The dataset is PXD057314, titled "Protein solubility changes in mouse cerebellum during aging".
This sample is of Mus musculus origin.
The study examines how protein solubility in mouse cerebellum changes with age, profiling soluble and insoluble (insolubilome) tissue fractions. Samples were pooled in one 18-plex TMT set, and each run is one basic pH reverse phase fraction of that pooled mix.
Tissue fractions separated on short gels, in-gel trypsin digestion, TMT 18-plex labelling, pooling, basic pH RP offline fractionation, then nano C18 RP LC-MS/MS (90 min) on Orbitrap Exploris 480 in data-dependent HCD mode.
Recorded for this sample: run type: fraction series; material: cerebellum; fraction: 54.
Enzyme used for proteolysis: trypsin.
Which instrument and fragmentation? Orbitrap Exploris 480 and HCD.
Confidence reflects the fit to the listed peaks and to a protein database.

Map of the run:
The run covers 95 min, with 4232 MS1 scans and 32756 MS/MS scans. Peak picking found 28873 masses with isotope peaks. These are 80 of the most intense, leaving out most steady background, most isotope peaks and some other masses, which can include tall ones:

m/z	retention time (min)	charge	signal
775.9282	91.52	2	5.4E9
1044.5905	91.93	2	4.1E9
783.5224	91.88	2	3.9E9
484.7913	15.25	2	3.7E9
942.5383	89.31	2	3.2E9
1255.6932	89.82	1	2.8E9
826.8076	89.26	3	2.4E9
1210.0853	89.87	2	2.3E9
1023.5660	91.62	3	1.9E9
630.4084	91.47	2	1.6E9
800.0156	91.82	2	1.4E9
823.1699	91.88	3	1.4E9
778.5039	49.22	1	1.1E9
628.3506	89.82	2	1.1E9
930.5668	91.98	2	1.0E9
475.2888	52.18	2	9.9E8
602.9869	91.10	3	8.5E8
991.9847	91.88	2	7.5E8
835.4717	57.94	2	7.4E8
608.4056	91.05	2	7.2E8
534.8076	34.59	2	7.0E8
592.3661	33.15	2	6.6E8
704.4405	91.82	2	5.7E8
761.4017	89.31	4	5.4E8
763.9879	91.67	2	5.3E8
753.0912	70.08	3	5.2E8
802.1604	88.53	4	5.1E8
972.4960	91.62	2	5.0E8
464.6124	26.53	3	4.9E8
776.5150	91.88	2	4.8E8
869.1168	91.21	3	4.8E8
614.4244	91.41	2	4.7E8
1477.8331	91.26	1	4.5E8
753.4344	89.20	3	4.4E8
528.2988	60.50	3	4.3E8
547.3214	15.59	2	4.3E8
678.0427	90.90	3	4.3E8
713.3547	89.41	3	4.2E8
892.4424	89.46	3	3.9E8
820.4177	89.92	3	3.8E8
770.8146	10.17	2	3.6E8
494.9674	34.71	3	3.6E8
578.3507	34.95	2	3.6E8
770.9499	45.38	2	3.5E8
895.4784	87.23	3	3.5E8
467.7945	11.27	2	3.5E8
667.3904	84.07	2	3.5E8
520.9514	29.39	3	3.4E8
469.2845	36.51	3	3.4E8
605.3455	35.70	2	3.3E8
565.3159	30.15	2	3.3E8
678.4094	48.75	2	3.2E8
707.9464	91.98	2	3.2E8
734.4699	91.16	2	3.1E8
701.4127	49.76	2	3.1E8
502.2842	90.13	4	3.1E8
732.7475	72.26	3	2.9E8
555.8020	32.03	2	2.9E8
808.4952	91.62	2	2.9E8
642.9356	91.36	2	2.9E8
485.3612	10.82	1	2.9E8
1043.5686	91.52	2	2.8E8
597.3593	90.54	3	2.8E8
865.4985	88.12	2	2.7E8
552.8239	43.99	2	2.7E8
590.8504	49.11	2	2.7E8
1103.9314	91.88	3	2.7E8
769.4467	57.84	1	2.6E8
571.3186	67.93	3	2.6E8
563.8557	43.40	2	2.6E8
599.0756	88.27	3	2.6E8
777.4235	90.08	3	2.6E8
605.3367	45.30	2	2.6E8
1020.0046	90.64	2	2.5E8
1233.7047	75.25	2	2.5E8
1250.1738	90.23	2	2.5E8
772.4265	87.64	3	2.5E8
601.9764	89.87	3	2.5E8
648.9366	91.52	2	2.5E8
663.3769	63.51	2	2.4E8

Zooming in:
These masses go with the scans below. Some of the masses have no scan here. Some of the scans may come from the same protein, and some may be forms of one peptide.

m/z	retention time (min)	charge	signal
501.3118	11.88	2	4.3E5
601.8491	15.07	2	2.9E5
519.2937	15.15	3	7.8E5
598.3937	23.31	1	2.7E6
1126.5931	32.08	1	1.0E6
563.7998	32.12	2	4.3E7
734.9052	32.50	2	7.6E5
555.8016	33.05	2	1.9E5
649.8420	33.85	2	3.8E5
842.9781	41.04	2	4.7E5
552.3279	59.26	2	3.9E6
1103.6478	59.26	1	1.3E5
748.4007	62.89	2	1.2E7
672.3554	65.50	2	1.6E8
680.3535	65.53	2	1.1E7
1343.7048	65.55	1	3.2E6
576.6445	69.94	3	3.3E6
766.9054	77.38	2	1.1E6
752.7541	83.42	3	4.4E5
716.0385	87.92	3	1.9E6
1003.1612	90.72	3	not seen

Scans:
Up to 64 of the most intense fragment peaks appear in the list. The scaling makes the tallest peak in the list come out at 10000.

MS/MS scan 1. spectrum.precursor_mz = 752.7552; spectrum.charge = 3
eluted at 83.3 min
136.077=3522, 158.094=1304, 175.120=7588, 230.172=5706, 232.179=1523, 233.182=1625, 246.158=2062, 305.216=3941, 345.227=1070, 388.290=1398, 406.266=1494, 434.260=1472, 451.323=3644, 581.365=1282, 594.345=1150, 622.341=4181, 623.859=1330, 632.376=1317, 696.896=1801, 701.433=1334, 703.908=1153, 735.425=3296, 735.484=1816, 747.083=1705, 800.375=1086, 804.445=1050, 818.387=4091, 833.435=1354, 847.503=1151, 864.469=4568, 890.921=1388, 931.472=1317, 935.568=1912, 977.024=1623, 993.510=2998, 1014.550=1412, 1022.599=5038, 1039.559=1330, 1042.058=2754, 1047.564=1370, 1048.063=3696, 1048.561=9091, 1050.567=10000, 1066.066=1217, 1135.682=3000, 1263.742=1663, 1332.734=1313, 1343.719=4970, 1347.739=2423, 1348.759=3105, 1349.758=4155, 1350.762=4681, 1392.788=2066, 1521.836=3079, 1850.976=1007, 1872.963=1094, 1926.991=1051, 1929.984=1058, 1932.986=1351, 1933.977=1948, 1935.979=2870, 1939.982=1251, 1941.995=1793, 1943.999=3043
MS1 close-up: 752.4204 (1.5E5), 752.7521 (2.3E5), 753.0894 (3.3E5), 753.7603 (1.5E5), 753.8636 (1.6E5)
Leading candidate: [TMTpro]-TSELEEQLSAEK[TMTpro]QR (very strong)
Annotated peaks: 158.094 y1-NH3 | 175.120 y1 | 305.216 whole tag | 406.266 b1 | 594.345 a3 | 622.341 b3 | 623.859 y8-NH3++ | 632.376 y8++ | 696.896 y9++ | 735.425 b4 | 735.484 y3 | 747.083 p-NH3+++ | 847.503 y4-NH3 | 864.469 b5 | 935.568 y5 | 993.510 b6 | 1022.599 y6 | 1135.682 y7 | 1263.742 y8 | 1392.788 y9 | 1521.836 y10 | 1850.976 y13

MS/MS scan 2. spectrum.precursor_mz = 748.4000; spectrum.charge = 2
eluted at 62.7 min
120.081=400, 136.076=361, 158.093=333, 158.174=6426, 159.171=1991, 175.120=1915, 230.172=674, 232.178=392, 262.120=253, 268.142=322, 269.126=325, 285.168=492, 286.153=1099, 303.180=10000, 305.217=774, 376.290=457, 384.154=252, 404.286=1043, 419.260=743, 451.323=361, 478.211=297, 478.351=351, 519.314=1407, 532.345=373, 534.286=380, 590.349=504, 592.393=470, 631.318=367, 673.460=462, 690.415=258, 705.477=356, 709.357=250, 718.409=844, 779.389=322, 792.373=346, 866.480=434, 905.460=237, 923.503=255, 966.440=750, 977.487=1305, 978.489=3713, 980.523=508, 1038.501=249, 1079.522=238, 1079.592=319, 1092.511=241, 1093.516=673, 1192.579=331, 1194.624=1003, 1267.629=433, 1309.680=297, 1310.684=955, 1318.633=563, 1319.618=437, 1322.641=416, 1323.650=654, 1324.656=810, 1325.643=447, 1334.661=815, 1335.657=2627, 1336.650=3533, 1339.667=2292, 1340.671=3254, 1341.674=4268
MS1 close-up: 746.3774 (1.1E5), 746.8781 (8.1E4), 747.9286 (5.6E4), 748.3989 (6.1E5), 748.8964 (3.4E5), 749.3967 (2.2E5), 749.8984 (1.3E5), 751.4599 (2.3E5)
Leading candidate: [TMTpro]-VDAQFGGVDQR (very strong)
Annotated peaks: 120.081 imm. F | 158.093 y1-NH3 | 175.120 y1 | 262.120 int. FGG | 285.168 y2-H2O | 286.153 y2-NH3 | 303.180 y2 | 305.217 whole tag | 376.290 a1 | 404.286 b1 | 519.314 b2 | 590.349 b3 | 631.318 y6 | 690.415 a4 | 718.409 b4 | 977.487 y9 | 1092.511 y10

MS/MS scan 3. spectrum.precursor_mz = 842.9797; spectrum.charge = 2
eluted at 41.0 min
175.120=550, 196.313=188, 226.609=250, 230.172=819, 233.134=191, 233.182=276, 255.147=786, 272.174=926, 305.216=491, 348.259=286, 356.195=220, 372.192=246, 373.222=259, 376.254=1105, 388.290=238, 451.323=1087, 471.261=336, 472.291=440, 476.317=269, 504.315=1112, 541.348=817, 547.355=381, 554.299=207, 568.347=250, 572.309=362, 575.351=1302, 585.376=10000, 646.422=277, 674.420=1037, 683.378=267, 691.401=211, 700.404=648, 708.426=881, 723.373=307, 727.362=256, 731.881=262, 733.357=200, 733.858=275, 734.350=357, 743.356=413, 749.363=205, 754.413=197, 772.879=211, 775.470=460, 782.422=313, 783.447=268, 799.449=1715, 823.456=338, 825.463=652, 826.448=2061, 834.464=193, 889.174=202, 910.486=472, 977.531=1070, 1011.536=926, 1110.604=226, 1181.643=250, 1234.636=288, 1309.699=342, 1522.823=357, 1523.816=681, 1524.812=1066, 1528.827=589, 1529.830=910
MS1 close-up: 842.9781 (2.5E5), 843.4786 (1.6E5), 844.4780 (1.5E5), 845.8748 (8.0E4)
Leading candidate: [TMTpro]-AQAVTSDQEK[TMTpro] (very strong)
Annotated peaks: 305.216 whole tag | 348.259 a1 | 376.254 b1 | 451.323 y1 | 476.317 a2 | 504.315 b2 | 547.355 a3 | 575.351 b3 | 646.422 a4 | 674.420 b4 | 691.401 y3-NH3 | 708.426 y3 | 775.470 b5 | 823.456 y4 | 834.464 p-NH3++ | 910.486 y5 | 977.531 b7 | 1011.536 y6 | 1110.604 y7 | 1181.643 y8 | 1234.636 b9 | 1309.699 y9

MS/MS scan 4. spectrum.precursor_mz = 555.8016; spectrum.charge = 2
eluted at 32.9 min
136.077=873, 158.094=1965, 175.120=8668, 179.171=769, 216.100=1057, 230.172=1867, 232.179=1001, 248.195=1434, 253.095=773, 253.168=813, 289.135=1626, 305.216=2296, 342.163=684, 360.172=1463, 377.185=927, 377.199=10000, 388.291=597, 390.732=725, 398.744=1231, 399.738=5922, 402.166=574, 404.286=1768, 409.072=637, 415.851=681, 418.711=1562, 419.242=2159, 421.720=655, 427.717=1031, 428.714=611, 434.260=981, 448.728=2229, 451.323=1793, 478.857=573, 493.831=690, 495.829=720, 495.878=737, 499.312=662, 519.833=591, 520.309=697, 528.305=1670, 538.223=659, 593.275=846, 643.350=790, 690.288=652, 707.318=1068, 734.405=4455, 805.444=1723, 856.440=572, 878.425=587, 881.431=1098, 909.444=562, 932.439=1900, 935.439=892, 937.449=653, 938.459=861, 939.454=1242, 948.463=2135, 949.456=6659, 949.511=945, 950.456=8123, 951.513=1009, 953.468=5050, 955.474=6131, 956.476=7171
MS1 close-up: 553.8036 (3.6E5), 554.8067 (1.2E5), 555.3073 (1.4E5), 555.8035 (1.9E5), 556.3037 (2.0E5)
Leading candidate: [TMTpro]-VNTDAMR (very strong)
Annotated peaks: 158.094 y1-NH3 | 175.120 y1 | 289.135 y2-NH3 | 305.216 whole tag | 360.172 y3-NH3 | 377.199 y3 | 402.166 int. NTDA | 404.286 b1 | 593.275 y5 | 690.288 y6-NH3 | 707.318 y6 | 734.405 b4 | 805.444 b5

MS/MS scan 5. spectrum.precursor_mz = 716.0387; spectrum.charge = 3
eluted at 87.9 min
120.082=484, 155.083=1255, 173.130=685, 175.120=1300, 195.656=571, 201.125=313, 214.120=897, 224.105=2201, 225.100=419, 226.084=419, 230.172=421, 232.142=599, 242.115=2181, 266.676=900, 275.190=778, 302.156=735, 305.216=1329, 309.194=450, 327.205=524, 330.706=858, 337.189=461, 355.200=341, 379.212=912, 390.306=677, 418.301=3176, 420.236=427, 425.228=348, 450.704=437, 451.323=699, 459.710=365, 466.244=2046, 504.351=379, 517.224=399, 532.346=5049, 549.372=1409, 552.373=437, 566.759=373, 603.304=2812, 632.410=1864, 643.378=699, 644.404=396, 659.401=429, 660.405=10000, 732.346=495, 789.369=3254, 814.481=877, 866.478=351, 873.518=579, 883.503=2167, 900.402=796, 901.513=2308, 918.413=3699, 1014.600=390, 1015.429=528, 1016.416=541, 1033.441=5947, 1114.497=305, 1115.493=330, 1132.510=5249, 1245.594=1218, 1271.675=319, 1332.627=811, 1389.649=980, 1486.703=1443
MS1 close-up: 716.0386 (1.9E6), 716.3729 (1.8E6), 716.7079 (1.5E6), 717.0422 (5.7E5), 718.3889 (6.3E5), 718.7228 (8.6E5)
Leading candidate: [TMTpro]-LNQPGSIVDEGEHSFGR (very strong)
Annotated peaks: 120.082 imm. F | 155.083 int. PG | 173.130 int. SI-CO | 175.120 y1 | 201.125 int. SI | 224.105 int. PGS-H2O | 225.100 int. HS | 232.142 y2 | 242.115 int. PGS | 302.156 y5++ | 305.216 whole tag | 355.200 int. PGSI | 379.212 y3 | 390.306 a1 | 418.301 b1 | 450.704 y8-H2O++ | 459.710 y8++ | 466.244 y4 | 504.351 a2 | 517.224 y9++ | 532.346 b2 | 566.759 y10++ | 603.304 y5 | 632.410 a3 | 643.378 b3-NH3 | 660.405 b3 | 732.346 y6 | 789.369 y7 | 814.481 b5 | 873.518 a6 | 883.503 b6-H2O | 900.402 y8-H2O | 901.513 b6 | 918.413 y8 | 1014.600 b7 | 1015.429 y9-H2O | 1016.416 y9-NH3 | 1033.441 y9 | 1114.497 y10-H2O | 1115.493 y10-NH3 | 1132.510 y10 | 1245.594 y11 | 1332.627 y12 | 1389.649 y13 | 1486.703 y14

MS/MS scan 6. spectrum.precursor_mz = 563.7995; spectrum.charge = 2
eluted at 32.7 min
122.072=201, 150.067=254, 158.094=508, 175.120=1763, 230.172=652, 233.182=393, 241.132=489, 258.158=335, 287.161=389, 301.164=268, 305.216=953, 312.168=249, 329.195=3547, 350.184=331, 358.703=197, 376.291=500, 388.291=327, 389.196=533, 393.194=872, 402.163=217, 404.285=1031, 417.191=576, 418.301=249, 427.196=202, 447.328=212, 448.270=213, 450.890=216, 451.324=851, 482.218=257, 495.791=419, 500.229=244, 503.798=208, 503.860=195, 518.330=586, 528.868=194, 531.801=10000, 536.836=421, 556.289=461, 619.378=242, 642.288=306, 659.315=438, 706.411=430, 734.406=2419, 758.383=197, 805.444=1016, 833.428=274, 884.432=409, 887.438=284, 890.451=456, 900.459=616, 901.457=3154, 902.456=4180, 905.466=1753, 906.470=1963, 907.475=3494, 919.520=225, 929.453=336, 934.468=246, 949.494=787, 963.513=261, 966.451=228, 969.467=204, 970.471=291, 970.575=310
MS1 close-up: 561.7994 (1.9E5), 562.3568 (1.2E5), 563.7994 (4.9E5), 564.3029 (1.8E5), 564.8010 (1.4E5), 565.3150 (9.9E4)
Against scan 4, this peptide measures about 16.00 Da heavier. Shared peaks include that scan's b1, b4, b5 and y1. Moved by the same mass: that scan's y3 to 393.194.
Leading candidate: [TMTpro]-VNTDAM[Oxidation]R (very strong)
Annotated peaks: 158.094 y1-NH3 | 175.120 y1 | 258.158 y2-CH4SO | 305.216 whole tag | 329.195 y3-CH4SO | 376.291 a1 | 393.194 y3 | 404.285 b1 | 518.330 b2 | 531.801 p-CH4SO++ | 619.378 b3 | 659.315 y6-CH4SO | 706.411 a4 | 734.406 b4 | 805.444 b5 | 934.468 b6-H2O

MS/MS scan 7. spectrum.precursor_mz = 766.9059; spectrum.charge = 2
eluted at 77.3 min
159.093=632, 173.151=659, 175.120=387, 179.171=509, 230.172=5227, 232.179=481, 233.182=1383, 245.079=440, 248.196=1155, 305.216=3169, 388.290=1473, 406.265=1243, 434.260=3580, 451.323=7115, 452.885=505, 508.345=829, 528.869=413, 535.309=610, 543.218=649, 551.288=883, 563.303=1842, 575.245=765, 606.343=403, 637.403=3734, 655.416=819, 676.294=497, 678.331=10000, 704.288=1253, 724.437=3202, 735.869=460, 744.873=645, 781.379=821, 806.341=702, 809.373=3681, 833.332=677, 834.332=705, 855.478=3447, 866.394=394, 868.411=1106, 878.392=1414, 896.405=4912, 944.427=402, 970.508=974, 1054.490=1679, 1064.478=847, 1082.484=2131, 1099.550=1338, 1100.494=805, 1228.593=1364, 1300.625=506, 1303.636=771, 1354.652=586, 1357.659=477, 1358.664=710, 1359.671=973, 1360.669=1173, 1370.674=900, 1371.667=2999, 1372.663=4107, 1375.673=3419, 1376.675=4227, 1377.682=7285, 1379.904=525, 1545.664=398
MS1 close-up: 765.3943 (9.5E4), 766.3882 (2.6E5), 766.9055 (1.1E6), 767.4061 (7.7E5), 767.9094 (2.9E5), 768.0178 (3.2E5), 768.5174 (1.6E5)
Leading candidate: [TMTpro]-EEDMSWK[TMTpro] (very strong)
Annotated peaks: 159.093 imm. W | 245.079 int. ED | 305.216 whole tag | 406.265 a1 | 434.260 b1 | 451.323 y1 | 535.309 a2 | 563.303 b2 | 637.403 y2 | 678.331 b3 | 724.437 y3 | 781.379 a4 | 809.373 b4 | 855.478 y4 | 868.411 a5 | 878.392 b5-H2O | 896.405 b5 | 970.508 y5 | 1054.490 a6 | 1064.478 b6-H2O | 1082.484 b6 | 1099.550 y6

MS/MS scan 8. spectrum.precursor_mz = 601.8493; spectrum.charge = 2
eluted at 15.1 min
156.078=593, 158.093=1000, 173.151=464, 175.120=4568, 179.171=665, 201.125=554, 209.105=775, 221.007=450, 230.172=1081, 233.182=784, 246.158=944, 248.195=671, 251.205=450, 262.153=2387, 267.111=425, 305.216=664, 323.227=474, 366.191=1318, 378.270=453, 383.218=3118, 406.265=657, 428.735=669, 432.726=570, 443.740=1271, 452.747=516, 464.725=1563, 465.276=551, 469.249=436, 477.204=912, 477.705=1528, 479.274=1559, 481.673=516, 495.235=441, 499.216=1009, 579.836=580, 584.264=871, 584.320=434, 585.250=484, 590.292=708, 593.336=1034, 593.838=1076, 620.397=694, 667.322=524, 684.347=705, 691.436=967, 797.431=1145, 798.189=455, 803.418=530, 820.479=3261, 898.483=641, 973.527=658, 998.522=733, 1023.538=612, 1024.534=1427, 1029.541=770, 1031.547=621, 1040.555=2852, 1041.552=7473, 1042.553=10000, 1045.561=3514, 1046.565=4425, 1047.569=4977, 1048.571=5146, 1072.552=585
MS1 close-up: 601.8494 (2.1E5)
Leading candidate: [TMTpro]-TLTAEHAR (very strong)
Annotated peaks: 158.093 y1-NH3 | 175.120 y1 | 246.158 y2 | 305.216 whole tag | 366.191 y3-NH3 | 378.270 a1 | 383.218 y3 | 406.265 b1 | 479.274 b6++ | 495.235 y4-NH3 | 593.336 p-NH3++ | 593.838 p-NH3++ isotope | 620.397 b3 | 667.322 y6-NH3 | 684.347 y6 | 691.436 b4 | 797.431 y7 | 820.479 b5

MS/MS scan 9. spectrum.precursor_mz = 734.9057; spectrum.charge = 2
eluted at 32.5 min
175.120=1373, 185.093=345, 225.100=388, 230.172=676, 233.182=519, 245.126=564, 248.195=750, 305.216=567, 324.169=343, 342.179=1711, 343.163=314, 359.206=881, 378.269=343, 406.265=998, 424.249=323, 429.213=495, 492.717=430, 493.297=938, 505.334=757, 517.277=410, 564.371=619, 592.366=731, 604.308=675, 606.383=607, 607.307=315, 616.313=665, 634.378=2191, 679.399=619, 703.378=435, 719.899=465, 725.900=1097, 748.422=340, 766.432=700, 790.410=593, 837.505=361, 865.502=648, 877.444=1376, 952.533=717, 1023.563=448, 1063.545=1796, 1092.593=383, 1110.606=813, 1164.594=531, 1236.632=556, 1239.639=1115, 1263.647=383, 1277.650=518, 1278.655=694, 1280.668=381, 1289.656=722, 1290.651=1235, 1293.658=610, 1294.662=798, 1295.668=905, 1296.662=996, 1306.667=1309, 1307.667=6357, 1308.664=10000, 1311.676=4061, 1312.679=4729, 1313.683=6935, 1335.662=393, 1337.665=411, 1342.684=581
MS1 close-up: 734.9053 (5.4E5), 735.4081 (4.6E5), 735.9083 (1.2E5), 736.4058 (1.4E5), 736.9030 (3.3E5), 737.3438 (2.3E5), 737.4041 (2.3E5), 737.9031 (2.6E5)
Leading candidate: [TMTpro]-TSVSSVSASPSR (very strong)
Annotated peaks: 175.120 y1 | 245.126 y2-NH3 | 305.216 whole tag | 342.179 y3-NH3 | 343.163 int. SASP | 359.206 y3 | 378.269 a1 | 406.265 b1 | 429.213 y4-NH3 | 493.297 b2 | 517.277 y5 | 564.371 a3 | 592.366 b3 | 604.308 y6 | 679.399 b4 | 703.378 y7 | 725.900 p-H2O++ | 748.422 b5-H2O | 766.432 b5 | 790.410 y8 | 837.505 a6 | 865.502 b6 | 877.444 y9 | 952.533 b7 | 1023.563 b8 | 1063.545 y11 | 1092.593 b9-H2O | 1110.606 b9

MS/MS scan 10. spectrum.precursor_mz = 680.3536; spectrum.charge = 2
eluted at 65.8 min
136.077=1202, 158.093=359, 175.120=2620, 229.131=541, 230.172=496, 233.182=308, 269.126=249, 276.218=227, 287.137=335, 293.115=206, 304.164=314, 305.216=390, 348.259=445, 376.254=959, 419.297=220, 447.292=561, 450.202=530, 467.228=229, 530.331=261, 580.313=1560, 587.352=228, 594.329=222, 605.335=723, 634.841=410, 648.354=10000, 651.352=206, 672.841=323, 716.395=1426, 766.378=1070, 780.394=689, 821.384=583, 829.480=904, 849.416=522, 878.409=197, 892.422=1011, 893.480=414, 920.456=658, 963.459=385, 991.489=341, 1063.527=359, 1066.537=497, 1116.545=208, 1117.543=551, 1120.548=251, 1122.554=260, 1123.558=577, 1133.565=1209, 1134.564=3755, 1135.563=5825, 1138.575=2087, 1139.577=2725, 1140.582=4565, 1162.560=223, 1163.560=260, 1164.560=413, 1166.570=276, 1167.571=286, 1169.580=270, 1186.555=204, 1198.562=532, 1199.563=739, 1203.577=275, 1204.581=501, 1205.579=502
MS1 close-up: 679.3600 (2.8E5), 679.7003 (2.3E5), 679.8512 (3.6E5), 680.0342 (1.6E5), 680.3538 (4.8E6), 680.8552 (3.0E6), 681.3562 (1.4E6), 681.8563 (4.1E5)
Leading candidate: [TMTpro]-AAM[Oxidation]GELYER (very strong)
Annotated peaks: 136.077 imm. Y | 158.093 y1-NH3 | 175.120 y1 | 287.137 y2-NH3 | 304.164 y2 | 305.216 whole tag | 348.259 a1 | 376.254 b1 | 419.297 a2 | 447.292 b2 | 450.202 y3-NH3 | 467.228 y3 | 530.331 b3-CH4SO | 580.313 y4 | 587.352 b4-CH4SO | 594.329 b3 | 648.354 p-CH4SO++ | 651.352 b4 | 716.395 b5-CH4SO | 766.378 y6 | 780.394 b5 | 829.480 b6-CH4SO | 849.416 y7-CH4SO | 893.480 b6 | 920.456 y8-CH4SO | 1167.571 b8-H2O

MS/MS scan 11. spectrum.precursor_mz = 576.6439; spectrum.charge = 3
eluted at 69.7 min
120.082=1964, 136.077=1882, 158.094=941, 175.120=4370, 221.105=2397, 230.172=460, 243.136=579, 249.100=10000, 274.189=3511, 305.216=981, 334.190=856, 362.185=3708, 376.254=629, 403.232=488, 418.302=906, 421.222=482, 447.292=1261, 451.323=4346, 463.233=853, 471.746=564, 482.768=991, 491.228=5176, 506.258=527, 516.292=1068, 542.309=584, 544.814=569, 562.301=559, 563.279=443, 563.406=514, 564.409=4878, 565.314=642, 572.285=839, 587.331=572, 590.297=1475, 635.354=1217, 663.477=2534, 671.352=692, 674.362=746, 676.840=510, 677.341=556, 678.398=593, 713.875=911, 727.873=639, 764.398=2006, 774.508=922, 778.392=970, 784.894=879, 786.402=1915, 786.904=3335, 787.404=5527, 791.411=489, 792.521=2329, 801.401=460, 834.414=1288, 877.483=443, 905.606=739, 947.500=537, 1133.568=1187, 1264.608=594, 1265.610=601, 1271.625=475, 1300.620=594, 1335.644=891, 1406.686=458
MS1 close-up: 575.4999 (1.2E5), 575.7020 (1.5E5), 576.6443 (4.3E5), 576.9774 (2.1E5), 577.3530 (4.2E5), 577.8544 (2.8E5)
Relative to scan 10, this peptide measures about 368.22 Da heavier. Recurring here: scan 10's b1, b2 and y1.
Leading candidate: [TMTpro]-AAMGELYEREVR (very strong)
Annotated peaks: 136.077 imm. Y | 158.094 y1-NH3 | 175.120 y1 | 274.189 y2 | 305.216 whole tag | 376.254 b1 | 403.232 y3 | 447.292 b2 | 482.768 y7++ | 542.309 y4-NH3 | 562.301 int. LYER | 635.354 b4 | 671.352 y5-NH3 | 676.840 y11++ | 677.341 y11++ isotope | 727.873 b10++ | 764.398 b5 | 834.414 y6-NH3 | 877.483 b6 | 947.500 y7-NH3 | 1133.568 y9-NH3 | 1264.608 y10-NH3 | 1265.610 y10-NH3 isotope | 1335.644 y11-NH3

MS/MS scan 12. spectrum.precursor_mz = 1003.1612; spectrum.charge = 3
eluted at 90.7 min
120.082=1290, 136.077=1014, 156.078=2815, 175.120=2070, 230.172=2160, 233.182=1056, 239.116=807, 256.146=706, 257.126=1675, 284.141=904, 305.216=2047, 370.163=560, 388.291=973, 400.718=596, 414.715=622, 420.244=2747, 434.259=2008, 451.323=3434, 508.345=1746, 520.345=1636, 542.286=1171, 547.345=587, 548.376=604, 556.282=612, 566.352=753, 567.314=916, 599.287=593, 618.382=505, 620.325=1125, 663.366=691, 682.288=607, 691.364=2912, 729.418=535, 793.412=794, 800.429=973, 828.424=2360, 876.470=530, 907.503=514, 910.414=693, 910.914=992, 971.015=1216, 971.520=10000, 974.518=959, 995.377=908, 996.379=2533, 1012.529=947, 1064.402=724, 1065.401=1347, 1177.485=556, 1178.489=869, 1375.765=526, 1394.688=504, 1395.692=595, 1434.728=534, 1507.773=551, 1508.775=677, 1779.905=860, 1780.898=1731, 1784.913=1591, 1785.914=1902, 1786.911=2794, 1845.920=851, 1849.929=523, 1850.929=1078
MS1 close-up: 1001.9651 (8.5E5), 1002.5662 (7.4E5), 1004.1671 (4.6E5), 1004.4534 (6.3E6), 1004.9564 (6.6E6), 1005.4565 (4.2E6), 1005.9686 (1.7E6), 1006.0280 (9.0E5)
Leading candidate: [TMTpro]-DAEAHPWLSDYDDLTSASYDK[TMTpro] (very strong)
Annotated peaks: 136.077 imm. Y | 305.216 whole tag | 414.715 b5++ | 420.244 b1 | 451.323 y1 | 556.282 b7++ | 566.352 y2 | 599.287 int. PWLSD | 620.325 b3 | 663.366 a4 | 691.364 b4 | 729.418 y3 | 800.429 a5 | 828.424 b5 | 910.414 b13++ | 910.914 b13++ isotope | 974.518 y6

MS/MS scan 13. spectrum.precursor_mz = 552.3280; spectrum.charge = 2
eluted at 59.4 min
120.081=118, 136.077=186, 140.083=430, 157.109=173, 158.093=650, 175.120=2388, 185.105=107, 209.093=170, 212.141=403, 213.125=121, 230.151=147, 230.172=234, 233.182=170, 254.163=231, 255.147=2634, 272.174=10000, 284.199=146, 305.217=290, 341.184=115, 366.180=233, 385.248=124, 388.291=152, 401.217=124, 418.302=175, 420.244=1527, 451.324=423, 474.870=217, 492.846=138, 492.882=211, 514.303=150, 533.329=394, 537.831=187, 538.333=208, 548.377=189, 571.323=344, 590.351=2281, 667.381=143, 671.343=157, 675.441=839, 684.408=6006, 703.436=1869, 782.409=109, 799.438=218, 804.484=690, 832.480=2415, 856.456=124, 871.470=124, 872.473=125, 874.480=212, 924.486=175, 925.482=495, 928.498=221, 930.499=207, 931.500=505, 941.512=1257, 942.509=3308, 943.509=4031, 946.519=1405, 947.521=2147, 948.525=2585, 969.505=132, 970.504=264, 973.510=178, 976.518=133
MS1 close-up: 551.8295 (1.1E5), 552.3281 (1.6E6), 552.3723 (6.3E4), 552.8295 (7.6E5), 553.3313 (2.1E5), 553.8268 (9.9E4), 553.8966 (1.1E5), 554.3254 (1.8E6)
Leading candidate: [TMTpro]-DLGLEPR (very strong)
Annotated peaks: 157.109 y1-H2O | 158.093 y1-NH3 | 175.120 y1 | 254.163 y2-H2O | 255.147 y2-NH3 | 272.174 y2 | 284.199 int. LGL | 305.217 whole tag | 401.217 y3 | 420.244 b1 | 514.303 y4 | 533.329 b2 | 571.323 y5 | 590.351 b3 | 667.381 y6-NH3 | 675.441 a4 | 684.408 y6 | 703.436 b4 | 804.484 a5 | 832.480 b5

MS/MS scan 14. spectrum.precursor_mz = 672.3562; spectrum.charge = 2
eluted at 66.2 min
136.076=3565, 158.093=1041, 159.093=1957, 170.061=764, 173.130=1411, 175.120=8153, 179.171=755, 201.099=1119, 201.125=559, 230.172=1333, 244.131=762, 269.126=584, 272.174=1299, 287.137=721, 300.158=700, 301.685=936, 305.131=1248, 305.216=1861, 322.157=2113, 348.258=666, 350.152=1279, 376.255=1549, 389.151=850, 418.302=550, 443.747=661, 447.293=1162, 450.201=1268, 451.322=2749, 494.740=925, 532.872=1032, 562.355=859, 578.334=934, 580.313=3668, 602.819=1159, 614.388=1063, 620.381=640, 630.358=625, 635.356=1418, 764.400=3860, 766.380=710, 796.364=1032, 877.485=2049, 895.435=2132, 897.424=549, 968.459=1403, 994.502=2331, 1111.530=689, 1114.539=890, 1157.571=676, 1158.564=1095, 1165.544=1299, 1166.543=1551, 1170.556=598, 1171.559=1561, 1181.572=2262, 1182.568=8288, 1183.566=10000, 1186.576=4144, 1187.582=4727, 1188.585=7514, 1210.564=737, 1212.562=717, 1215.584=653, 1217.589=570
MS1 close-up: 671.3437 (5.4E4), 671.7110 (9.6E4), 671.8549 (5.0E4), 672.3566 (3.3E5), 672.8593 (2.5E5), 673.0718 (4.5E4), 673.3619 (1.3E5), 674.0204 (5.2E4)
Against scan 10, this peptide measures about 15.99 Da lighter. Recurring here: that scan's b1, b2, y1, y4 and y6. Moved by the same mass: that scan's b3 to 578.334, b4 to 635.356, b5 to 764.400, b6 to 877.485.
Leading candidate: [TMTpro]-AAMGELYER (very strong)
Annotated peaks: 136.076 imm. Y | 158.093 y1-NH3 | 175.120 y1 | 287.137 y2-NH3 | 300.158 int. GEL | 305.216 whole tag | 348.258 a1 | 376.255 b1 | 389.151 int. AMGE | 447.293 b2 | 450.201 y3-NH3 | 578.334 b3 | 580.313 y4 | 635.356 b4 | 764.400 b5 | 766.380 y6 | 877.485 b6 | 897.424 y7 | 968.459 y8

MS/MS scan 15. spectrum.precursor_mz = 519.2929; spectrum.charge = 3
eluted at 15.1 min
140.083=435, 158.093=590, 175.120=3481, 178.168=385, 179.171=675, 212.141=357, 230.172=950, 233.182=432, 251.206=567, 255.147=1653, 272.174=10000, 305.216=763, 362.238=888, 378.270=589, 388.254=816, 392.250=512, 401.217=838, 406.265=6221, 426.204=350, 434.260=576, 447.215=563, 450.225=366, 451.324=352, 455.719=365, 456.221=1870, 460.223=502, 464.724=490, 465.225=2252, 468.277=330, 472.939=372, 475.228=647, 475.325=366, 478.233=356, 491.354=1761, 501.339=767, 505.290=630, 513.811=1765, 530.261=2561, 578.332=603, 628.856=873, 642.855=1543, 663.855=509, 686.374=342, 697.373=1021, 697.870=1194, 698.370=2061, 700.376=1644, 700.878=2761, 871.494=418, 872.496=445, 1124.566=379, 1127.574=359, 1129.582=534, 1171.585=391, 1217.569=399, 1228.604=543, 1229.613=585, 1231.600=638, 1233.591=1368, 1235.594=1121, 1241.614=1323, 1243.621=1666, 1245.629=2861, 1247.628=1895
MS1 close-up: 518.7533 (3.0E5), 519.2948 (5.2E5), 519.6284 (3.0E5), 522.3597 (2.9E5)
Leading candidate: [TMTpro]-SSK[TMTpro]DEEPR (very strong)
Annotated peaks: 158.093 y1-NH3 | 175.120 y1 | 255.147 y2-NH3 | 272.174 y2 | 305.216 whole tag | 392.250 b1 | 401.217 y3 | 513.811 b4++ | 530.261 y4 | 578.332 b5++ | 642.855 b6++

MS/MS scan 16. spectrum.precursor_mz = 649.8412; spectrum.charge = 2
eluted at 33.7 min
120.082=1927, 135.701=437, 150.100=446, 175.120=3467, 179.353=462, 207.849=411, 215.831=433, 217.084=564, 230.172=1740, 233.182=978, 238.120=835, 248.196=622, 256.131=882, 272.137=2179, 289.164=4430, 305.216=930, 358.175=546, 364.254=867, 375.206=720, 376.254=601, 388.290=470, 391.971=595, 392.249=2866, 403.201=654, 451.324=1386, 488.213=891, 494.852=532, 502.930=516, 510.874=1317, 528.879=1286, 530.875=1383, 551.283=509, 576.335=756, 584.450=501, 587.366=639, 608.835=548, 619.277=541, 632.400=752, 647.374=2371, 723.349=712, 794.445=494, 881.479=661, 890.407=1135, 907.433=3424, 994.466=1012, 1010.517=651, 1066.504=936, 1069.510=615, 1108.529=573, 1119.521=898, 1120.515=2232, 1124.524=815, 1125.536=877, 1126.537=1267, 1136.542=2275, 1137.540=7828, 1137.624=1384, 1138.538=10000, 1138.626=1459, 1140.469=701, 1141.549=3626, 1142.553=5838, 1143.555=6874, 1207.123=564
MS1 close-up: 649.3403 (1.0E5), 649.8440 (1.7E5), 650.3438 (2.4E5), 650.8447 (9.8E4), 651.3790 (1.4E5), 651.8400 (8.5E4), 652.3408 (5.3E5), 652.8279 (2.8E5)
Leading candidate: [TMTpro]-SPSAFSENR (very strong)
Annotated peaks: 120.082 imm. F | 175.120 y1 | 238.120 int. PSA-H2O | 256.131 int. PSA | 272.137 y2-NH3 | 289.164 y2 | 305.216 whole tag | 364.254 a1 | 392.249 b1 | 403.201 int. PSAF | 488.213 y4-NH3 | 576.335 b3 | 619.277 int. PSAFSE | 647.374 b4 | 723.349 y6 | 794.445 b5 | 881.479 b6 | 890.407 y8-NH3 | 907.433 y8 | 1010.517 b7

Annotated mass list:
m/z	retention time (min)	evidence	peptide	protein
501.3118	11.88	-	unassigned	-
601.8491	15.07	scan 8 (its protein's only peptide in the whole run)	[TMTpro]-TLTAEHAR	Dennd11 (rests on one peptide)
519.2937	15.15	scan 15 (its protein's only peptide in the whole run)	[TMTpro]-SSK[TMTpro]DEEPR	Fnbp1l (rests on one peptide)
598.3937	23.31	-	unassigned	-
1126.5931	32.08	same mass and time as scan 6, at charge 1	[TMTpro]-VNTDAM[Oxidation]R	Nefh
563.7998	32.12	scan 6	[TMTpro]-VNTDAM[Oxidation]R	Nefh
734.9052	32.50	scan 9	[TMTpro]-TSVSSVSASPSR	Nefh
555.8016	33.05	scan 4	[TMTpro]-VNTDAMR	Nefh
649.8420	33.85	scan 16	[TMTpro]-SPSAFSENR	Rab11fip2
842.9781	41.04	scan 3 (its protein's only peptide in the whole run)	[TMTpro]-AQAVTSDQEK[TMTpro]	Ric3 (rests on one peptide)
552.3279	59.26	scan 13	[TMTpro]-DLGLEPR	Pcdhga12
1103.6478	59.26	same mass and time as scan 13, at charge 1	[TMTpro]-DLGLEPR	Pcdhga12
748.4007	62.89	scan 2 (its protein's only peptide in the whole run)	[TMTpro]-VDAQFGGVDQR	Yars1 (rests on one peptide)
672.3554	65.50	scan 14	[TMTpro]-AAMGELYER	Nefh
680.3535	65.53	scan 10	[TMTpro]-AAM[Oxidation]GELYER	Nefh
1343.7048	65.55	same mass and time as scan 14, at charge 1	[TMTpro]-AAMGELYER	Nefh
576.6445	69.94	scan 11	[TMTpro]-AAMGELYEREVR	Nefh
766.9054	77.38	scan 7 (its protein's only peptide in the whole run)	[TMTpro]-EEDMSWK[TMTpro]	Babam1 (rests on one peptide)
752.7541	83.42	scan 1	[TMTpro]-TSELEEQLSAEK[TMTpro]QR	Cttnbp2
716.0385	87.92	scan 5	[TMTpro]-LNQPGSIVDEGEHSFGR	Rab11fip2
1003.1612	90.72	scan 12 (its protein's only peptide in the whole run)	[TMTpro]-DAEAHPWLSDYDDLTSASYDK[TMTpro]	Pex5 (rests on one peptide)

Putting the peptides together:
- Scans 4, 6, 9, 10, 11 and 14: 4 peptides of Neurofilament heavy polypeptide (Nefh, P19246). These scans cover residues 53-64, 138-149 and 304-310 of its 1090 residues.
- Scans 5 and 16: 2 peptides of Rab11 family-interacting protein 2 (Rab11fip2, G3XA57). These scans cover residues 283-299 and 388-396 of its 512 residues.